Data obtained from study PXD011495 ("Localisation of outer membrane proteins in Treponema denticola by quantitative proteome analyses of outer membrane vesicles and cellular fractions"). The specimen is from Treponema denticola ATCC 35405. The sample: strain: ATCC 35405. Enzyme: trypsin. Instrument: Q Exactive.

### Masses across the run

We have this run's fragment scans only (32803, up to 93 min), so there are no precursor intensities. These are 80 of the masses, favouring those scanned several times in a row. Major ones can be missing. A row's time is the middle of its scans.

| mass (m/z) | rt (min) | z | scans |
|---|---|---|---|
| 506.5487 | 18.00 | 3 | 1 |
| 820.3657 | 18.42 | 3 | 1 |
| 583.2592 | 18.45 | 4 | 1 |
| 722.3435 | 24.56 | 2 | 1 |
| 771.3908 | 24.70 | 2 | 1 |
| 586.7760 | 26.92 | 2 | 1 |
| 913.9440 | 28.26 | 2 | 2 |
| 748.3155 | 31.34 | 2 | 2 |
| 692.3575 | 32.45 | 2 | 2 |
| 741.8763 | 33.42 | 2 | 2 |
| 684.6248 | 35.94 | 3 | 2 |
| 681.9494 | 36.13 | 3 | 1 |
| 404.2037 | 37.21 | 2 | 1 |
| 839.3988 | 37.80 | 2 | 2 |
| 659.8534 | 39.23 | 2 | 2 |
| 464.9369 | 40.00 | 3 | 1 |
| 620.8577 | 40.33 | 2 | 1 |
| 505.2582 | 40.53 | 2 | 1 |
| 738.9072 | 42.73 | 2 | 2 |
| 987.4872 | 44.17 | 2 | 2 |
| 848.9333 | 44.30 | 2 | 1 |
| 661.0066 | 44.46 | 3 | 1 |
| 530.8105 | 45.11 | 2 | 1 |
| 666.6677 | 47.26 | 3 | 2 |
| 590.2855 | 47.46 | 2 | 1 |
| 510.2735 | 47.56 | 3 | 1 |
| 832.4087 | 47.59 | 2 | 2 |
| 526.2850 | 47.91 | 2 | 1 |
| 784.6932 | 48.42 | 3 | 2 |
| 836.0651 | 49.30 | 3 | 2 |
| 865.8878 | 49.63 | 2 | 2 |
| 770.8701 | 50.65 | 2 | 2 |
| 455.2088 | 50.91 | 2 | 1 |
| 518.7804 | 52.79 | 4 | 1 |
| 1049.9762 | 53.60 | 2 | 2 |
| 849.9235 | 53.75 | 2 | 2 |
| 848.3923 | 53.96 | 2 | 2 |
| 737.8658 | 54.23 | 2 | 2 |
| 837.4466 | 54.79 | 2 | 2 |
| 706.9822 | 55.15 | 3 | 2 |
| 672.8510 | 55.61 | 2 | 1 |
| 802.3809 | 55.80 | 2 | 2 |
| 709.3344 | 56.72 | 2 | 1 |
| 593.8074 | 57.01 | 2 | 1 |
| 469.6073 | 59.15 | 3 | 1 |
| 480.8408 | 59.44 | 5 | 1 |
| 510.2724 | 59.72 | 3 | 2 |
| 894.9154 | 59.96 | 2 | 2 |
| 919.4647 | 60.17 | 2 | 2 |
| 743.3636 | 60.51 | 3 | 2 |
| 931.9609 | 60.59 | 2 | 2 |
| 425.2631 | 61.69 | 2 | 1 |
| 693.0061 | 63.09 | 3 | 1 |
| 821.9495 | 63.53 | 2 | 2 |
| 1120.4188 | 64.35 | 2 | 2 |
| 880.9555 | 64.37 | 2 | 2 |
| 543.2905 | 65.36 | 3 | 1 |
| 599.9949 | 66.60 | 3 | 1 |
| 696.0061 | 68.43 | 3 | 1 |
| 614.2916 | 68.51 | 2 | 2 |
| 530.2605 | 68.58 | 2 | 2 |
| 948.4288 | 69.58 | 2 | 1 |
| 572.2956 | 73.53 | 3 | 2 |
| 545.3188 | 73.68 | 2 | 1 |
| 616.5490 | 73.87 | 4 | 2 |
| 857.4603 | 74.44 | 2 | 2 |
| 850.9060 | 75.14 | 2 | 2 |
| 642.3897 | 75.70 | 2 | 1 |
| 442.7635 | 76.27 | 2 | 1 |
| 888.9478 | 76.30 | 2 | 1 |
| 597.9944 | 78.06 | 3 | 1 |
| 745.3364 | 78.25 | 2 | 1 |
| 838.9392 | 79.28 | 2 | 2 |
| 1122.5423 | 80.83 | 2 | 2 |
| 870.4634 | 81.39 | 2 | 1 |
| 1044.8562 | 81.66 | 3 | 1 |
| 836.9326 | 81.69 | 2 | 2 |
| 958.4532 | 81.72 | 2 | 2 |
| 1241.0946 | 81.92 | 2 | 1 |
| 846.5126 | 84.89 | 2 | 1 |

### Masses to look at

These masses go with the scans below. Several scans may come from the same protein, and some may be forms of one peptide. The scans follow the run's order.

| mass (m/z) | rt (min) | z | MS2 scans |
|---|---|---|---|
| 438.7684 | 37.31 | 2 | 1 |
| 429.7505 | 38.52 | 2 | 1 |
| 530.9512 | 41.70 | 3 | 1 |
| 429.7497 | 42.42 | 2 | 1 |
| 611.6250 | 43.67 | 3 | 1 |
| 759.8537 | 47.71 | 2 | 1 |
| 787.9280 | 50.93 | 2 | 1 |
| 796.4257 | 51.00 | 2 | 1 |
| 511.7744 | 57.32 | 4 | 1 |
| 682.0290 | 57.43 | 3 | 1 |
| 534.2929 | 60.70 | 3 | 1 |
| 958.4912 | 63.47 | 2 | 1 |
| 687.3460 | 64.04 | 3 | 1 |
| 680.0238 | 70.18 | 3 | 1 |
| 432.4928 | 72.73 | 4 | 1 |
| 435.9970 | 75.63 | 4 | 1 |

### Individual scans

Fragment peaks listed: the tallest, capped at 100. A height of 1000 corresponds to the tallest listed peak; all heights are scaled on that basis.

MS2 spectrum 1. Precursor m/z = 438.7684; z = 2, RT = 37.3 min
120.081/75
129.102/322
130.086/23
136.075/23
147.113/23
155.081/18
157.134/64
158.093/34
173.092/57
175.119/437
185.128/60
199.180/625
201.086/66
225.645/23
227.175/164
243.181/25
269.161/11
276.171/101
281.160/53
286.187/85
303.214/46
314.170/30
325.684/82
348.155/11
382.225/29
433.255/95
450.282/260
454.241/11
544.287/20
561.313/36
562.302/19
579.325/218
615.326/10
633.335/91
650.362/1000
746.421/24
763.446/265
Likeliest peptide: LLAEFKR (very strong, 99%)
Peak labels:
120.081: F immonium
157.134: int(LA-CO)
158.093: y1-NH3
173.092: int(AE-CO)
175.119: y1
185.128: int(LA)
199.180: a2
201.086: int(AE)
227.175: b2
276.171: int(FK)
281.160: y4-H2O(2+)
286.187: y2-NH3
303.214: y2
314.170: int(LAE)
325.684: y5(2+)
348.155: int(AEF)
382.225: y6(2+)
433.255: y3-NH3
450.282: y3
561.313: y4-H2O
562.302: y4-NH3
579.325: y4
633.335: y5-NH3
650.362: y5
746.421: y6-NH3
763.446: y6

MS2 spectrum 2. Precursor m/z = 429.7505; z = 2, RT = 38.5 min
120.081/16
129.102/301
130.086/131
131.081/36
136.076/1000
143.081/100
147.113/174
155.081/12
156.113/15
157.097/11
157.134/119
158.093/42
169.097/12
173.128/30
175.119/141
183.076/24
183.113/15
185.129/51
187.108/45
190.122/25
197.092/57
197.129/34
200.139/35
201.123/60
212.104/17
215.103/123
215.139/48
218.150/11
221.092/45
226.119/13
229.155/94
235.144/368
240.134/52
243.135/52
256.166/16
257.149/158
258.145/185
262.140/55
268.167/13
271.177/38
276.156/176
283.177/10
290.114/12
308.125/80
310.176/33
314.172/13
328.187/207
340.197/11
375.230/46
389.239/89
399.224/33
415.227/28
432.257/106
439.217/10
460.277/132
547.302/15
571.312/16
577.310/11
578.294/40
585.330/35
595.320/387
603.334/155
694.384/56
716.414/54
Likeliest peptide: AAIE[Methyl]AIEK (strong, 90%)
Peak labels:
129.102: y1-H2O
130.086: y1-NH3
143.081: b2
147.113: y1
256.166: b3
258.145: y2-H2O
276.156: y2
310.176: int(AIE[Methyl]-H2O)
314.172: int(AIE)
328.187: int(AIE[Methyl])
389.239: y3
399.224: b4
460.277: y4
585.330: y5-H2O
603.334: y5
716.414: y6

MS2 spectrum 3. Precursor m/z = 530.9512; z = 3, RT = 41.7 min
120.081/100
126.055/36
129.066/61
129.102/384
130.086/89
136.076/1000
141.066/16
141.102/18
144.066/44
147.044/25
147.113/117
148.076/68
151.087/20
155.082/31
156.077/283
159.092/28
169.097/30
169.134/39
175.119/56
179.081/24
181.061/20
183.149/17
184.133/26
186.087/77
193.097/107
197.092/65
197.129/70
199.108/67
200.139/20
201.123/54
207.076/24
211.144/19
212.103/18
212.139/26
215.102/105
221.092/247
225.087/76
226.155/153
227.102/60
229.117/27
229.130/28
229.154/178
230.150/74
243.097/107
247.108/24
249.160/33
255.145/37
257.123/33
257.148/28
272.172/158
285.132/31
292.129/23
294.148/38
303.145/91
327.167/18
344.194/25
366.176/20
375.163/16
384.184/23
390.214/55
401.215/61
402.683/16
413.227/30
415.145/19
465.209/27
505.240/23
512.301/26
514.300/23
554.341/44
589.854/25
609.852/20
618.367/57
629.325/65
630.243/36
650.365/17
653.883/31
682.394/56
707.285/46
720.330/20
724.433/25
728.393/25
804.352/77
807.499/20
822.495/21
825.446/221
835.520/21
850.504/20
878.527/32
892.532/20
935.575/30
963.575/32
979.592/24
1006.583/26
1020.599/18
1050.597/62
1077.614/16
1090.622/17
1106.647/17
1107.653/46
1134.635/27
Likeliest peptide: YGAGAGAVRPIIGNM[Oxidation]K (strong, 90%)
Peak labels:
129.102: y1-H2O
130.086: y1-NH3
136.076: Y immonium
147.113: y1
186.087: int(GAG)
193.097: a2
221.092: b2
230.150: y2-CH4SO
257.123: int(GAGA)
292.129: b3
294.148: y2
344.194: y3-CH4SO
401.215: y4-CH4SO
465.209: y4
514.300: y5-CH4SO
618.367: y13-CH4SO(2+)
650.365: y13(2+)
724.433: y7-CH4SO

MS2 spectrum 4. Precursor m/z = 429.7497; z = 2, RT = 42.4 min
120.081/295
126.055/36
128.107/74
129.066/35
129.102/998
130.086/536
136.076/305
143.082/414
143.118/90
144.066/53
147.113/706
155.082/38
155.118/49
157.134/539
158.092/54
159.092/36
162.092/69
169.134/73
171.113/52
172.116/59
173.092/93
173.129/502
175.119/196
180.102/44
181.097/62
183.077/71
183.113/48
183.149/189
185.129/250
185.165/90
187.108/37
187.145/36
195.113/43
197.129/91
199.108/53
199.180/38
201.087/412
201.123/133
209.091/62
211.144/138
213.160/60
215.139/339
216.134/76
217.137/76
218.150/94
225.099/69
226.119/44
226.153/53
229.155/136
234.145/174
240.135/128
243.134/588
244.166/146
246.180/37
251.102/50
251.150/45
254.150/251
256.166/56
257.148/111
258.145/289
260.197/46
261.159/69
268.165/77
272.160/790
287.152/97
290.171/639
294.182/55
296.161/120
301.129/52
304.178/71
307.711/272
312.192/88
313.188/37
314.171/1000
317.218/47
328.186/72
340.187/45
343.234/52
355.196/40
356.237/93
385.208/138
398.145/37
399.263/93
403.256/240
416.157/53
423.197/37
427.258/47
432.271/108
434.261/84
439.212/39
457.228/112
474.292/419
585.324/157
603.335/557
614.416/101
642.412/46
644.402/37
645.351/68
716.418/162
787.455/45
Same precursor as scan 2, but 4 min later. A modification may sit on another residue here, which would move the fragments between the two sites. The peaks in common include scan 2's b2, b3, y1, y5 and y6.
Likeliest peptide: AAIEAIE[Methyl]K (strong, 90%)
Peak labels:
129.102: y1-H2O
130.086: y1-NH3
143.082: b2
147.113: y1
256.166: b3
272.160: y2-H2O
290.171: y2
296.161: int(AIE-H2O)
314.171: int(AIE)
328.186: int(AIE[Methyl])
385.208: b4
403.256: y3
427.258: int(IEAI)
457.228: int(EAIE[Methyl])
474.292: y4
585.324: y5-H2O
603.335: y5
716.418: y6
787.455: y7

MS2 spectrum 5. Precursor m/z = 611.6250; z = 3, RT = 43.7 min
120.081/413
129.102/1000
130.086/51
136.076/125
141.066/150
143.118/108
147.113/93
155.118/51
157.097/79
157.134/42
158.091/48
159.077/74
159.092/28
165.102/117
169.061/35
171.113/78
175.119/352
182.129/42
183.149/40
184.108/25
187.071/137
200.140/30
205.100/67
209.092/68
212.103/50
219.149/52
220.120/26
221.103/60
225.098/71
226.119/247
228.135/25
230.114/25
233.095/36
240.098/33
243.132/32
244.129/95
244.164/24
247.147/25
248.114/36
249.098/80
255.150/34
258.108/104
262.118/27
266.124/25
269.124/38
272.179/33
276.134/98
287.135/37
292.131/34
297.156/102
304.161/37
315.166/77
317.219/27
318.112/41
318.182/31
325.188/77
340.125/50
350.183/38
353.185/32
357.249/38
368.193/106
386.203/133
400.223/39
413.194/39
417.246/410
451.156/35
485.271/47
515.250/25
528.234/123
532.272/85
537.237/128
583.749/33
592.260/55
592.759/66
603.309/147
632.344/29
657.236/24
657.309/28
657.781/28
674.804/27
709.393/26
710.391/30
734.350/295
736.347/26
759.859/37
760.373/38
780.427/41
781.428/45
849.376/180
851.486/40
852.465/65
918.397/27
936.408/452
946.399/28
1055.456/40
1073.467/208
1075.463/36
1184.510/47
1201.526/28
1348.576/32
Likeliest peptide: ADKAVFQHSDMADLER (very strong, 99%)
Peak labels:
120.081: F immonium
143.118: int(AV-CO)
158.091: y1-NH3
159.077: a2
169.061: b2-H2O
171.113: int(AV)
175.119: y1
187.071: b2
200.140: int(KA)
225.098: int(HS)
243.132: int(LE)
244.129: int(DK)
266.124: int(QH)
276.134: int(FQ)
287.135: y2-NH3
297.156: b3-H2O
304.161: y2
315.166: b3
318.112: int(DMA)
318.182: int(AVF)
340.125: int(HSD)
368.193: b4-H2O
386.203: b4
400.223: y3-NH3
413.194: int(FQH)
417.246: y3
485.271: b5
515.250: y4-NH3
528.234: y9-H2O(2+)
532.272: y4
537.237: y9(2+)
592.260: y10-H2O(2+)
592.759: y10-NH3(2+)
603.309: y5
632.344: b6
674.804: y11(2+)
734.350: y6
759.859: y13(2+)
849.376: y7
918.397: y8-H2O
936.408: y8
1055.456: y9-H2O
1073.467: y9
1184.510: y10-NH3
1201.526: y10

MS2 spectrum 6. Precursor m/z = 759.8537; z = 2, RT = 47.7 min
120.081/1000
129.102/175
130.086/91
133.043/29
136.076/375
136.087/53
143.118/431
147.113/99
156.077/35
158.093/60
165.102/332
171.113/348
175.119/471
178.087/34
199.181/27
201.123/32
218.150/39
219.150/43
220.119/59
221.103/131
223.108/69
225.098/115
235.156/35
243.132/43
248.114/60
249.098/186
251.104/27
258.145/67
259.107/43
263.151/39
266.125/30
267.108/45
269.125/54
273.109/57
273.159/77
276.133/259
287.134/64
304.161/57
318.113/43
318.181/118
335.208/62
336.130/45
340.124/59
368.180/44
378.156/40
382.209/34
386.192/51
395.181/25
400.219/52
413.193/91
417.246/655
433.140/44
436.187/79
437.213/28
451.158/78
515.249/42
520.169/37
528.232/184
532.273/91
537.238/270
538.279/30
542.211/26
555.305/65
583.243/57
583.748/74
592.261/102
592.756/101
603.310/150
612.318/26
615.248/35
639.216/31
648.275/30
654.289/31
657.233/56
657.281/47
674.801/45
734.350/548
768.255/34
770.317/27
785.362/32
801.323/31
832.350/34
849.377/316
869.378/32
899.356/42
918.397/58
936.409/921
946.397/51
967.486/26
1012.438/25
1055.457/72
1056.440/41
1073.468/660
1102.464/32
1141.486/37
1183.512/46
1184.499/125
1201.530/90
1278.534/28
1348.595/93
Compared with scan 5, this peptide measures about 314.16 Da lighter. Recurring here: that scan's y5, y6, y7, y8, y9, y9(2+), y10 and y11(2+). Moved by the same mass: that scan's b5 to 171.113 (b2 here), b6 to 318.181 (b3 here).
Likeliest peptide: AVFQHSDMADLER (very strong, 99%)
Peak labels:
120.081: F immonium
143.118: a2
158.093: y1-NH3
171.113: b2
175.119: y1
225.098: int(HS)
243.132: int(LE)
266.125: int(QH)
276.133: int(FQ)
287.134: y2-NH3
304.161: y2
318.113: int(DMA)
318.181: b3
340.124: int(HSD)
400.219: y3-NH3
413.193: int(FQH)
417.246: y3
433.140: int(DMAD)
515.249: y4-NH3
528.232: y9-H2O(2+)
532.273: y4
537.238: y9(2+)
592.261: y10-H2O(2+)
592.756: y10-NH3(2+)
603.310: y5
674.801: y11(2+)
734.350: y6
785.362: b7
832.350: y7-NH3
849.377: y7
918.397: y8-H2O
936.409: y8
1055.457: y9-H2O
1056.440: y9-NH3
1073.468: y9
1102.464: b10
1183.512: y10-H2O
1184.499: y10-NH3
1201.530: y10
1348.595: y11

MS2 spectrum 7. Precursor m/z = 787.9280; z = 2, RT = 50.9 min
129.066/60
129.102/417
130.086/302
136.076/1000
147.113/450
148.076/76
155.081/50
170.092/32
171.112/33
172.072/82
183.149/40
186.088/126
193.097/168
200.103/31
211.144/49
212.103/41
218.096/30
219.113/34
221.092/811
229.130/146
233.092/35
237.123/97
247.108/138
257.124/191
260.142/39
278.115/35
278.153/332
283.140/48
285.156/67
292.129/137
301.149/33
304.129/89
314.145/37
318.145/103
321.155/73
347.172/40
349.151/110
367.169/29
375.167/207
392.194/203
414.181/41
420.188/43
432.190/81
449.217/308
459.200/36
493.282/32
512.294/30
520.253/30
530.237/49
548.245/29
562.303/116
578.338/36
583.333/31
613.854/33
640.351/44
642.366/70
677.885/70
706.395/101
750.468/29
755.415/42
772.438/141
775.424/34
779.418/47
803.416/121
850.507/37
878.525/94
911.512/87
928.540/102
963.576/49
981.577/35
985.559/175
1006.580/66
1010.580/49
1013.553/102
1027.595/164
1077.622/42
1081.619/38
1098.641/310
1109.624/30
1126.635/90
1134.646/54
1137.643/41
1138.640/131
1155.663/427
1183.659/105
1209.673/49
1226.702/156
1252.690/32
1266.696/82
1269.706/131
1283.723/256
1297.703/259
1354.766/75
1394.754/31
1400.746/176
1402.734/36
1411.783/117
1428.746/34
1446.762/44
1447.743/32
Compared with scan 3, the neutral mass is about 15.99 Da lighter. The peaks in common include scan 3's b2, b3 and y1. Shifted by that mass, divided by the ion's charge: scan 3's y2 to 278.153, y4 to 449.217, y13(2+) to 642.366.
Likeliest peptide: YGAGAGAVRPIIGNMK (very strong, 99%)
Peak labels:
129.066: int(GA)
129.102: y1-H2O
130.086: y1-NH3
136.076: Y immonium
147.113: y1
171.112: int(AV)
172.072: int(GN)
183.149: int(PI-CO)
186.088: int(GAG)
193.097: a2
200.103: int(AGA)
211.144: int(PI)
221.092: b2
257.124: int(GAGA)
260.142: y2-H2O
278.153: y2
285.156: int(IGN)
292.129: b3
321.155: a4
349.151: b4
375.167: y3-NH3
392.194: y3
420.188: b5
432.190: y4-NH3
449.217: y4
459.200: b6-H2O
520.253: a7
530.237: b7-H2O
548.245: b7
562.303: y5
578.338: y11(2+)
583.333: b13-H2O(2+)
613.854: y12(2+)
640.351: b14-H2O(2+)
642.366: y13(2+)
677.885: y14(2+)
706.395: y15(2+)
755.415: y7-NH3
772.438: y7
775.424: a9
779.418: precursor-NH3(2+)
803.416: b9
911.512: y8-NH3
928.540: y8
985.559: a11
1010.580: y9-NH3
1013.553: b11
1081.619: y10-NH3
1098.641: y10
1126.635: b12
1138.640: y11-NH3
1155.663: y11
1183.659: b13
1209.673: y12-NH3
1226.702: y12
1266.696: y13-NH3
1269.706: a14
1283.723: y13
1297.703: b14
1354.766: y14
1394.754: y15-NH3
1400.746: a15
1411.783: y15
1428.746: b15

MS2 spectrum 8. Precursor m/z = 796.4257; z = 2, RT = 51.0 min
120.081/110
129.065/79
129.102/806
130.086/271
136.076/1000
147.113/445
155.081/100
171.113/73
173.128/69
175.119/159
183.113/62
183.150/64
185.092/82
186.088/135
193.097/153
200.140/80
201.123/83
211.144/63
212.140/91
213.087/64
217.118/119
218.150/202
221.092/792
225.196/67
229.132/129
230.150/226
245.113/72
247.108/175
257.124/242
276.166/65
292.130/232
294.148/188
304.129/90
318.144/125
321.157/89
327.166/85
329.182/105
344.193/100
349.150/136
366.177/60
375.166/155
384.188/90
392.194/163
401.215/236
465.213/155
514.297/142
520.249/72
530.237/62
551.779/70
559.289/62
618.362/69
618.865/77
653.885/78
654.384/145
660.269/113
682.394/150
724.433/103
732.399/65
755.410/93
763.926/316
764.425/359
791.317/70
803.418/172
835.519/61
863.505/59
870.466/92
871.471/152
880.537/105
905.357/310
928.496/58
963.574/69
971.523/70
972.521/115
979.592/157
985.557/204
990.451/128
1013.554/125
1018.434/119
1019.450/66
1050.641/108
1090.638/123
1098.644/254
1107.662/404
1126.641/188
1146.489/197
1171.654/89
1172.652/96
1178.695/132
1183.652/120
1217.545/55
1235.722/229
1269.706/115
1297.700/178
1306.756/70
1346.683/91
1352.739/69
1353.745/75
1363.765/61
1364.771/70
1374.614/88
Likeliest peptide: YGAGAGAVRPIIGNM[Oxidation]K picked at isotope +1 (very strong, 99%)
Peak labels:
129.102: y1-H2O
130.086: y1-NH3
136.076: Y immonium
147.113: y1
186.088: int(GAG)
193.097: a2
221.092: b2
230.150: y2-CH4SO
257.124: int(GAGA)
292.130: b3
294.148: y2
321.157: a4
344.193: y3-CH4SO
349.150: b4
401.215: y4-CH4SO
465.213: y4
514.297: y5-CH4SO
530.237: b7-H2O
724.433: y7-CH4SO
763.926: precursor-CH4SO(2+)
764.425: precursor-CH4SO(2+) isotope
803.418: b9
880.537: y8-CH4SO
985.557: a11
1013.554: b11
1050.641: y10-CH4SO
1098.644: a12
1107.662: y11-CH4SO
1126.641: b12
1171.654: y11
1172.652: y11 isotope
1178.695: y12-CH4SO
1183.652: b13
1235.722: y13-CH4SO
1269.706: a14
1297.700: b14
1306.756: y14-CH4SO
1353.745: y14-NH3

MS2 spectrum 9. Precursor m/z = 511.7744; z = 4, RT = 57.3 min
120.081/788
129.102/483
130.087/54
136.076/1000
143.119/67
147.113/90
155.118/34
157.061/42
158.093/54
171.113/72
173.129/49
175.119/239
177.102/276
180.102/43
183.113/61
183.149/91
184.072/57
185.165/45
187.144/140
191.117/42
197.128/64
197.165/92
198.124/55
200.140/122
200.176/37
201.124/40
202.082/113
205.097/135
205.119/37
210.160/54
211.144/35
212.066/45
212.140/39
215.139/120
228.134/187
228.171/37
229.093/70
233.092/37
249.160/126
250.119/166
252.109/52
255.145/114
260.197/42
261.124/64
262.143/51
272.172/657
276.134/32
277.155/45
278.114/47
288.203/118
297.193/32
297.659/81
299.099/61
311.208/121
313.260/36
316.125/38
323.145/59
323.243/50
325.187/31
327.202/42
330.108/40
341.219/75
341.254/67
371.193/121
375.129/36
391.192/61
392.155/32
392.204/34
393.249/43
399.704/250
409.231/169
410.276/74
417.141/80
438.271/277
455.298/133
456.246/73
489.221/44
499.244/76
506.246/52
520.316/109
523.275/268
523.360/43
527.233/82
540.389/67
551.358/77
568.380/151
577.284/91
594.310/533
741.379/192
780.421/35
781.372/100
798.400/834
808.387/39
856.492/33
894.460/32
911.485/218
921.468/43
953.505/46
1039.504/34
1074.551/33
Likeliest peptide: KVINLSSNNYLGFANHPR (very strong, 99%)
Peak labels:
120.081: F immonium
136.076: Y immonium
143.119: int(LG-CO)
158.093: y1-NH3
171.113: int(LG)
173.129: int(LS-CO)
175.119: y1
177.102: int(GF-CO)
183.113: int(LS-H2O)
184.072: int(SN-H2O)
200.140: int(IN-CO)
200.176: a2
201.124: int(LS)
202.082: int(SN)
205.097: int(GF)
205.119: y3(2+)
210.160: b2-H2O
211.144: b2-NH3
228.134: int(IN)
228.171: b2
229.093: int(NN)
249.160: int(YL-CO)
250.119: int(NY-CO)
252.109: int(NH)
255.145: y2-NH3
262.143: y4(2+)
272.172: y2
276.134: int(GFA)
277.155: int(YL)
278.114: int(NY)
297.659: y5(2+)
313.260: a3
316.125: int(SNN)
323.145: int(ANH)
323.243: b3-H2O
327.202: int(VIN)
341.219: int(INL)
341.254: b3
371.193: y6(2+)
391.192: y7-NH3(2+)
392.155: int(NNY)
392.204: y3-NH3
399.704: y7(2+)
409.231: y3
438.271: b4-NH3
455.298: b4
456.246: y8(2+)
506.246: y4-NH3
523.275: y4
540.389: a5
551.358: b5-NH3
568.380: b5
577.284: y5-NH3
594.310: y5
741.379: y6
781.372: y7-NH3
798.400: y7
856.492: b8
894.460: y8-NH3
911.485: y8
953.505: b9-NH3
1074.551: y9

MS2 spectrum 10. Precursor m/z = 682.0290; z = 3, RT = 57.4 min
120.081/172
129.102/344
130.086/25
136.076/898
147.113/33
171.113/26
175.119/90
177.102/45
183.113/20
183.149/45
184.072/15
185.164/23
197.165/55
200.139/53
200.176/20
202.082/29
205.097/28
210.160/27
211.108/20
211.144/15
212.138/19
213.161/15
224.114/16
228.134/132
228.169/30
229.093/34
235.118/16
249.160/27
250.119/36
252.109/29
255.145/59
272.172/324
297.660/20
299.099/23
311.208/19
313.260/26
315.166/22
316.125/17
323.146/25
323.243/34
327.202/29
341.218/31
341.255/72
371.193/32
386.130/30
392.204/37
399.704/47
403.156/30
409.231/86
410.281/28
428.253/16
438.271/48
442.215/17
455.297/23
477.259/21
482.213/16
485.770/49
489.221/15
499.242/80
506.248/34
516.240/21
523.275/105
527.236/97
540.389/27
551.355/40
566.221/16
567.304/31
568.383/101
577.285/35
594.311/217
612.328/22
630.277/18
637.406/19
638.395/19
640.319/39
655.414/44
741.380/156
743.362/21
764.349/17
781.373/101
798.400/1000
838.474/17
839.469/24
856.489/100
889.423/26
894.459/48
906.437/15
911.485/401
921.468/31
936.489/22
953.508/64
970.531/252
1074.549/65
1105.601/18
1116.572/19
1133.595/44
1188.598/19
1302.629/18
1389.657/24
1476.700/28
Same neutral mass as scan 9, in a different charge state and at about the same time. The peaks in common include scan 9's y5, y5(2+), y6, y6(2+), y7, y7(2+), y8 and y9.
Likeliest peptide: KVINLSSNNYLGFANHPR (very strong, 99%)
Peak labels:
120.081: F immonium
136.076: Y immonium
171.113: int(LG)
175.119: y1
177.102: int(GF-CO)
184.072: int(SN-H2O)
185.164: int(VI-CO)
200.139: int(IN-CO)
200.176: a2
202.082: int(SN)
205.097: int(GF)
210.160: b2-H2O
211.144: b2-NH3
213.161: int(VI)
224.114: int(NH-CO)
228.134: int(IN)
228.169: b2
229.093: int(NN)
235.118: int(HP)
252.109: int(NH)
255.145: y2-NH3
272.172: y2
297.660: y5(2+)
313.260: a3
315.166: int(NLS)
316.125: int(SNN)
323.146: int(ANH)
323.243: b3-H2O
327.202: int(VIN)
341.218: int(INL)
341.255: b3
371.193: y6(2+)
392.204: y3-NH3
399.704: y7(2+)
403.156: int(SSNN)
409.231: y3
428.253: int(INLS)
438.271: b4-NH3
455.297: b4
477.259: b9-NH3(2+)
485.770: b9(2+)
506.248: y4-NH3
523.275: y4
540.389: a5
551.355: b5-NH3
567.304: b10(2+)
568.383: b5
577.285: y5-NH3
594.311: y5
637.406: b6-H2O
655.414: b6
741.380: y6
781.373: y7-NH3
798.400: y7
838.474: b8-H2O
839.469: b8-NH3
856.489: b8
894.459: y8-NH3
911.485: y8
953.508: b9-NH3
970.531: b9
1074.549: y9
1105.601: a10
1116.572: b10-NH3
1133.595: b10
1188.598: y10
1302.629: y11
1389.657: y12
1476.700: y13

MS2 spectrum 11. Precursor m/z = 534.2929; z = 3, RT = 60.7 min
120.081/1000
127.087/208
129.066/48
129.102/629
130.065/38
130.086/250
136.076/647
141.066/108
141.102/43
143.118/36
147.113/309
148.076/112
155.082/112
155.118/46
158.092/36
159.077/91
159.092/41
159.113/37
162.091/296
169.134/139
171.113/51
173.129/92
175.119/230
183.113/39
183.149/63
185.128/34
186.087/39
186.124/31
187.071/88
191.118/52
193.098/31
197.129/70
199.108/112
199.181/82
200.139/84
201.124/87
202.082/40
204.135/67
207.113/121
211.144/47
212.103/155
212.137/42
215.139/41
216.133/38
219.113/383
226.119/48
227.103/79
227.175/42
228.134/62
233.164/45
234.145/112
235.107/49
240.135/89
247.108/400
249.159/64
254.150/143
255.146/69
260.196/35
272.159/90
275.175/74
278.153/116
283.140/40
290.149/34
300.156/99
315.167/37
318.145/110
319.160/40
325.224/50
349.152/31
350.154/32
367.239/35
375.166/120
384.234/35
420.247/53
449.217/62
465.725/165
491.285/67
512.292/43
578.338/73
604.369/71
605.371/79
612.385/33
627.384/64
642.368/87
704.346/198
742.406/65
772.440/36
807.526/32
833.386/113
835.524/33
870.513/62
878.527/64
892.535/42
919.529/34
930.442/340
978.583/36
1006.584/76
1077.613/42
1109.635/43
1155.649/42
Relative to scan 7, this peptide measures about 26.02 Da heavier. The peaks in common include that scan's y1, y2, y4, y7, y11(2+) and y13(2+). Moved by the same mass: that scan's b2 to 247.108, b3 to 318.145, b4 to 375.166.
Likeliest peptide: [Delta:H(2)C(2)]-YGAGAGAVRPIIGNMK (strong, 85%)
Peak labels:
129.102: y1-H2O
130.086: y1-NH3
136.076: Y immonium
147.113: y1
162.091: a1
186.087: int(GAG)
219.113: a2
228.134: int(GAV)
247.108: b2
278.153: y2
290.149: a3
318.145: b3
375.166: b4
384.234: int(GAVR)
449.217: y4
578.338: y11(2+)
642.368: y13(2+)
772.440: y7

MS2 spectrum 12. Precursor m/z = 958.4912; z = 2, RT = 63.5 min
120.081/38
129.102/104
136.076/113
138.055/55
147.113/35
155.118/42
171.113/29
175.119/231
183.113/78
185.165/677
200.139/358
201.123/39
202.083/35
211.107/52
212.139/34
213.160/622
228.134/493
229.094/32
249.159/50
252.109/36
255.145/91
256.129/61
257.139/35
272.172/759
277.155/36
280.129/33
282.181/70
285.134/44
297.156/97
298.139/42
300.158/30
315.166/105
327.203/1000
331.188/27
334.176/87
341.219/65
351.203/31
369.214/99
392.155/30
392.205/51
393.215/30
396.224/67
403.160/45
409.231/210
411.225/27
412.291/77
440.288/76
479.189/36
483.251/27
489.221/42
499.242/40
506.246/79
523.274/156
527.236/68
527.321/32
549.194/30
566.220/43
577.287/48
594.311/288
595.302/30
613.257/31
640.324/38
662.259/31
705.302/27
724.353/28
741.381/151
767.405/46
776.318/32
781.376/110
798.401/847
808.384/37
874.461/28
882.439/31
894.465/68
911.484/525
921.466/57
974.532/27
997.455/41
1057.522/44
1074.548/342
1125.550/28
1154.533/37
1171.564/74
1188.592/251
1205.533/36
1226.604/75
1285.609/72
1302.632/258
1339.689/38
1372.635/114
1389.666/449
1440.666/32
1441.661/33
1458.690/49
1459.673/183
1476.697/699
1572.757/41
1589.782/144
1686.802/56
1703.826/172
Relative to scan 10, this peptide measures about 128.10 Da lighter. The peaks in common include scan 10's y6, y7, y8, y9, y10, y11, y12 and y13. Moved by the same mass: scan 10's b3 to 213.160 (b2 here), b4 to 327.203 (b3 here), b5 to 440.288 (b4 here), b6 to 527.321 (b5 here).
Likeliest peptide: VINLSSNNYLGFANHPR (very strong, 99%)
Peak labels:
120.081: F immonium
136.076: Y immonium
171.113: int(LG)
175.119: y1
183.113: int(LS-H2O)
185.165: a2
200.139: int(IN-CO)
201.123: int(LS)
202.083: int(SN)
213.160: b2
228.134: int(IN)
229.094: int(NN)
249.159: int(YL-CO)
252.109: int(NH)
255.145: y2-NH3
272.172: y2
277.155: int(YL)
297.156: int(NLS-H2O)
315.166: int(NLS)
327.203: b3
334.176: int(YLG)
341.219: int(INL)
392.155: int(NNY)
392.205: y3-NH3
403.160: int(SSNN)
409.231: y3
412.291: a4
440.288: b4
479.189: int(SNNY)
506.246: y4-NH3
523.274: y4
527.321: b5
577.287: y5-NH3
594.311: y5
724.353: y6-NH3
741.381: y6
781.376: y7-NH3
798.401: y7
894.465: y8-NH3
911.484: y8
1057.522: y9-NH3
1074.548: y9
1171.564: y10-NH3
1188.592: y10
1285.609: y11-NH3
1302.632: y11
1372.635: y12-NH3
1389.666: y12
1458.690: y13-H2O
1459.673: y13-NH3
1476.697: y13
1572.757: y14-NH3
1589.782: y14
1686.802: y15-NH3
1703.826: y15

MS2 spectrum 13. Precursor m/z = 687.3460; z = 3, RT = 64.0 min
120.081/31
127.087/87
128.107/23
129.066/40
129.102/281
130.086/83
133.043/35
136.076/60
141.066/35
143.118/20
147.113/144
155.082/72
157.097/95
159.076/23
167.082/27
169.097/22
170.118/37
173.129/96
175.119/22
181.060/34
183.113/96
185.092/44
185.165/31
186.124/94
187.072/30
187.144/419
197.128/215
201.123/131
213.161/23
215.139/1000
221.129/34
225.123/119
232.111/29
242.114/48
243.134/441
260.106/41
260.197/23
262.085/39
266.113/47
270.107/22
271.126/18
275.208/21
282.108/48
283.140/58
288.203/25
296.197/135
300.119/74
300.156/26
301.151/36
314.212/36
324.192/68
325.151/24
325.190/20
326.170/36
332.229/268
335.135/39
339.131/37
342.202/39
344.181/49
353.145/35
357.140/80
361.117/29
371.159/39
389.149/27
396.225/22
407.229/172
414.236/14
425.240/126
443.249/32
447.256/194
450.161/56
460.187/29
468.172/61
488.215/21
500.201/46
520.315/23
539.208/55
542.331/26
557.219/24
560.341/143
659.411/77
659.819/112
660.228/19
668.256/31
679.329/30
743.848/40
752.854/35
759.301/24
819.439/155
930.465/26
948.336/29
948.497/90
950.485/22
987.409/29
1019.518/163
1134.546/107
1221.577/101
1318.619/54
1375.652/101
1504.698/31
Likeliest peptide: ELVTLEGPSDAEC[Carbamidomethyl]VIN[Deamidated]GKK (very strong, 99%)
Peak labels:
127.087: int(GP-CO)
129.102: y1-H2O
130.086: y1-NH3
133.043: C(cam) immonium
147.113: y1
155.082: int(GP)
157.097: int(PS-CO)
159.076: int(EG-CO)
167.082: int(PS-H2O)
173.129: int(VT-CO)
183.113: int(VT-H2O)
185.092: int(PS)
185.165: int(LV-CO)
186.124: int(GK)
187.072: int(EG)
201.123: int(VT)
213.161: int(LV)
215.139: a2
225.123: b2-H2O
232.111: int(C[Carbamidomethyl]V-CO)
242.114: int(GPS)
243.134: b2
260.106: int(C[Carbamidomethyl]V)
275.208: y2
282.108: int(PSD-H2O)
300.119: int(PSD)
300.156: int(LEG)
301.151: int(N[Deamidated]GK)
324.192: b3-H2O
326.170: int(TLE-H2O)
332.229: y3
342.202: b3
344.181: int(TLE)
357.140: int(GPSD)
361.117: int(AEC[Carbamidomethyl])
371.159: int(EGPS)
389.149: int(EC[Carbamidomethyl]V)
414.236: int(IN[Deamidated]GK)
425.240: b4-H2O
443.249: b4
447.256: y4
460.187: int(AEC[Carbamidomethyl]V)
488.215: int(C[Carbamidomethyl]VIN[Deamidated])
500.201: int(PSDAE)
560.341: y5
659.411: y6
659.819: y12(2+)
660.228: int(PSDAEC[Carbamidomethyl])
679.329: y13-H2O(2+)
743.848: y14-H2O(2+)
752.854: y14(2+)
819.439: y7
930.465: y8-H2O
1019.518: y9
1134.546: y10
1221.577: y11
1318.619: y12
1375.652: y13
1504.698: y14

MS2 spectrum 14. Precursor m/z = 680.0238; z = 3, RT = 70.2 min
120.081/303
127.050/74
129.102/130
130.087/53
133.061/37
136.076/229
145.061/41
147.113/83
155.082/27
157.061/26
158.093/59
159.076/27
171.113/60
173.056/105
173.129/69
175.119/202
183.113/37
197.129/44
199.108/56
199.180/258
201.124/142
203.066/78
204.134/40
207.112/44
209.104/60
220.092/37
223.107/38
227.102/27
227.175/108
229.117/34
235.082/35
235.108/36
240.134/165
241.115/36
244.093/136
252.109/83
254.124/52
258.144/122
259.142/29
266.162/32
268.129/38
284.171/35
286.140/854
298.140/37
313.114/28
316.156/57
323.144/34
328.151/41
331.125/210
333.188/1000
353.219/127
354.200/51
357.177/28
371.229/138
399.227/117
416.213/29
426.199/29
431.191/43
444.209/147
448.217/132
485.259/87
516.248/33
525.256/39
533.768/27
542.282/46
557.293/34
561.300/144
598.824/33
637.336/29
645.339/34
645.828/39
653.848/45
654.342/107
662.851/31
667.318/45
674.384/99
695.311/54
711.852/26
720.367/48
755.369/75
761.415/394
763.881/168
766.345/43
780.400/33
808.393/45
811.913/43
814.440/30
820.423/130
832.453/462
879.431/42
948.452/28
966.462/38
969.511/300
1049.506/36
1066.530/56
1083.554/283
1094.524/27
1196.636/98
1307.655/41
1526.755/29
Likeliest peptide: GDLIISDQLNHASIIDGTR (very strong, 99%)
Peak labels:
145.061: a2
158.093: y1-NH3
159.076: int(AS)
173.056: b2
173.129: int(IS-CO)
175.119: y1
183.113: int(IS-H2O)
199.180: int(LI-CO)
201.124: int(IS)
203.066: int(SD)
209.104: int(HA)
227.175: int(LI)
229.117: int(DL)
244.093: int(DQ)
252.109: int(NH)
258.144: a3
259.142: y2-NH3
268.129: b3-H2O
286.140: b3
313.114: int(SDQ-H2O)
323.144: int(NHA)
331.125: int(SDQ)
333.188: y3
357.177: int(DQL)
371.229: a4
399.227: b4
431.191: y4-NH3
444.209: int(ISDQ)
448.217: y4
485.259: y9(2+)
533.768: y10-NH3(2+)
542.282: y10(2+)
561.300: y5
598.824: y11(2+)
653.848: y12-H2O(2+)
654.342: y12-NH3(2+)
662.851: y12(2+)
674.384: y6
711.852: y13-NH3(2+)
720.367: y13(2+)
755.369: y14-NH3(2+)
761.415: y7
763.881: y14(2+)
811.913: y15-NH3(2+)
814.440: y8-H2O
820.423: y15(2+)
832.453: y8
969.511: y9
1066.530: y10-NH3
1083.554: y10
1196.636: y11
1526.755: y14

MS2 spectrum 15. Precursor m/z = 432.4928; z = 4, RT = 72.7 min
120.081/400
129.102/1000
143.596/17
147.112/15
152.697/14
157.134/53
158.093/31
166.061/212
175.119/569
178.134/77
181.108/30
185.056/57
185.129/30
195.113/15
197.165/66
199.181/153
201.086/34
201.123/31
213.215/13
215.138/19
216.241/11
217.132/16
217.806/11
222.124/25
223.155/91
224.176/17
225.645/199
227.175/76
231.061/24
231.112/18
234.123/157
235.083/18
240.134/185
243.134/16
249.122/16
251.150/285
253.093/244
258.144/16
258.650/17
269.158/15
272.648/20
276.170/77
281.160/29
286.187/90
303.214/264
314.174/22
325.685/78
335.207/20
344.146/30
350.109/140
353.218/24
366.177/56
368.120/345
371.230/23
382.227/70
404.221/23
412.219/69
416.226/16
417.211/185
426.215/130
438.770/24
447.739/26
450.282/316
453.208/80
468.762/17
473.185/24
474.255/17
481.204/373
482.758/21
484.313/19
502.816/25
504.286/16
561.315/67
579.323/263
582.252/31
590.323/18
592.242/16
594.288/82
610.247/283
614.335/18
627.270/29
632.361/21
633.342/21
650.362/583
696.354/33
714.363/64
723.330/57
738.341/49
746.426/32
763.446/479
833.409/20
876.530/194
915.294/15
Compared with scan 1, the neutral mass is about 850.42 Da heavier. The peaks in common include scan 1's y1, y2, y3, y4, y5, y5(2+), y6 and y6(2+).
Likeliest peptide: IHDDLEKLLAEFKR (very strong, 99%)
Peak labels:
120.081: F immonium
143.596: y2-NH3(2+)
157.134: int(LA-CO)
158.093: y1-NH3
175.119: y1
185.129: int(LA)
199.181: int(LL-CO)
201.086: int(AE)
215.138: int(LE-CO)
217.132: y3-NH3(2+)
223.155: a2
225.645: y3(2+)
227.175: int(LL)
231.061: int(DD)
240.134: int(EK-H2O)
243.134: int(LE)
251.150: b2
253.093: int(HD)
258.144: int(EK)
276.170: int(FK)
281.160: y4-H2O(2+)
286.187: y2-NH3
303.214: y2
314.174: int(LAE)
325.685: y5(2+)
344.146: int(DDL)
353.218: int(LEK-H2O)
366.177: b3
368.120: int(HDD)
371.230: int(LEK)
382.227: y6(2+)
404.221: y13(4+)
417.211: b7-H2O(2+)
426.215: b7(2+)
438.770: y7(2+)
450.282: y3
453.208: a4
473.185: int(DDLE)
481.204: b4
482.758: b8(2+)
484.313: int(LEKL)
502.816: y8(2+)
561.315: y4-H2O
579.323: y4
594.288: b5
650.362: y5
723.330: b6
746.426: y6-NH3
763.446: y6
833.409: b7-H2O
876.530: y7

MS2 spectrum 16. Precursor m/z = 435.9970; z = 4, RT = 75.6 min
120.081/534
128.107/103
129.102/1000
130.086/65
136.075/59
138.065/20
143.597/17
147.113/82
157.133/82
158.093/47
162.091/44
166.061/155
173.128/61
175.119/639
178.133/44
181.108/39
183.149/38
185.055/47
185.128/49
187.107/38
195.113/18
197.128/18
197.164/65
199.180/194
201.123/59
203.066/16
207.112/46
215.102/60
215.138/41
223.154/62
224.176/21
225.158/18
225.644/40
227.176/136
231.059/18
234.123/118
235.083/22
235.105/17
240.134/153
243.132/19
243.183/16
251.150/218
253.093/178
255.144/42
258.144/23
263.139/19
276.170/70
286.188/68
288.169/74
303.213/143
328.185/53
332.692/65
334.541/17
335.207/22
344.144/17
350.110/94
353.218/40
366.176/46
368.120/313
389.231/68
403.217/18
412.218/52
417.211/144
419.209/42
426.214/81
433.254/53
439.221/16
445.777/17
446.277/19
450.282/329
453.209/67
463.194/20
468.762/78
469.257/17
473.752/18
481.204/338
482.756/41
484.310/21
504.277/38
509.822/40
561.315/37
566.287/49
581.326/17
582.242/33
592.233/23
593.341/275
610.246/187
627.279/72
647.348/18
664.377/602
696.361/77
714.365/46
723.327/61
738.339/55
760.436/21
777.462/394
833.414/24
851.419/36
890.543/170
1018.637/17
Against scan 15, the neutral mass is about 14.02 Da heavier. Shared peaks include scan 15's b4, b6, b7(2+), b8(2+), y1, y2, y3 and y3(2+). Moved by the same mass, divided by the ion's charge: scan 15's y4 to 593.341, y5 to 664.377, y5(2+) to 332.692, y6 to 777.462, y6(2+) to 389.231.
Likeliest peptide: IHDDLEKLLAE[Methyl]FKR (strong, 90%)
Peak labels:
120.081: F immonium
143.597: y2-NH3(2+)
157.133: int(LA-CO)
158.093: y1-NH3
175.119: y1
185.128: int(LA)
187.107: int(AE[Methyl]-CO)
199.180: int(LL-CO)
203.066: int(DD-CO)
215.102: int(AE[Methyl])
215.138: int(LE-CO)
223.154: a2
225.644: y3(2+)
227.176: int(LL)
231.059: int(DD)
240.134: int(EK-H2O)
243.132: int(LE)
251.150: b2
253.093: int(HD)
258.144: int(EK)
276.170: int(FK)
286.188: y2-NH3
288.169: y4-H2O(2+)
303.213: y2
328.185: int(LAE[Methyl])
332.692: y5(2+)
344.144: int(DDL)
366.176: b3
368.120: int(HDD)
389.231: y6(2+)
417.211: b7-H2O(2+)
426.214: b7(2+)
433.254: y3-NH3
445.777: y7(2+)
446.277: y7(2+) isotope
450.282: y3
453.209: a4
463.194: b4-H2O
473.752: b8-H2O(2+)
481.204: b4
482.756: b8(2+)
484.310: int(LEKL)
509.822: y8(2+)
593.341: y4
647.348: y5-NH3
664.377: y5
723.327: b6
760.436: y6-NH3
777.462: y6
833.414: b7-H2O
851.419: b7
890.543: y7
1018.637: y8

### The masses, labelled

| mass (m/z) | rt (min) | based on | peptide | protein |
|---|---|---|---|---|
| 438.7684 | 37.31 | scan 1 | LLAEFKR | TDE_2194 |
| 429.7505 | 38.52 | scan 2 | AAIE[Methyl]AIEK | TDE_2194 |
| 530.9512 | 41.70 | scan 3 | YGAGAGAVRPIIGNM[Oxidation]K | TDE_2194 |
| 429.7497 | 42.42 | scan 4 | AAIEAIE[Methyl]K | TDE_2194 |
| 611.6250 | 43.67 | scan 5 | ADKAVFQHSDMADLER | TDE_2194 |
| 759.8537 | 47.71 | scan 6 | AVFQHSDMADLER | TDE_2194 |
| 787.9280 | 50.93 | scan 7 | YGAGAGAVRPIIGNMK | TDE_2194 |
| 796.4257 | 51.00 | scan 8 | YGAGAGAVRPIIGNM[Oxidation]K picked at isotope +1 | TDE_2194 |
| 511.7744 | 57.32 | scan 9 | KVINLSSNNYLGFANHPR | TDE_2194 |
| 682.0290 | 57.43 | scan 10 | KVINLSSNNYLGFANHPR | TDE_2194 |
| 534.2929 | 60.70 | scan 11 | [Delta:H(2)C(2)]-YGAGAGAVRPIIGNMK | TDE_2194 |
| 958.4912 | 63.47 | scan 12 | VINLSSNNYLGFANHPR | TDE_2194 |
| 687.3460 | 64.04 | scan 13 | ELVTLEGPSDAEC[Carbamidomethyl]VIN[Deamidated]GKK | TDE_2194 |
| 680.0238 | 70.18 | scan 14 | GDLIISDQLNHASIIDGTR | TDE_2194 |
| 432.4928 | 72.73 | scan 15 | IHDDLEKLLAEFKR | TDE_2194 |
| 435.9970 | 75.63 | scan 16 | IHDDLEKLLAE[Methyl]FKR | TDE_2194 |

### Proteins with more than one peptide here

- Scans 1, 2, 3, 4, 5, 6, 7, 8, 9, 10, 11, 12, 13, 14, 15 and 16: 10 peptides of 8-amino-7-oxononanoate synthase (TDE_2194, Q73KM3). These scans cover residues 25-60, 64-101, 126-144 and 148-163 of its 395 residues.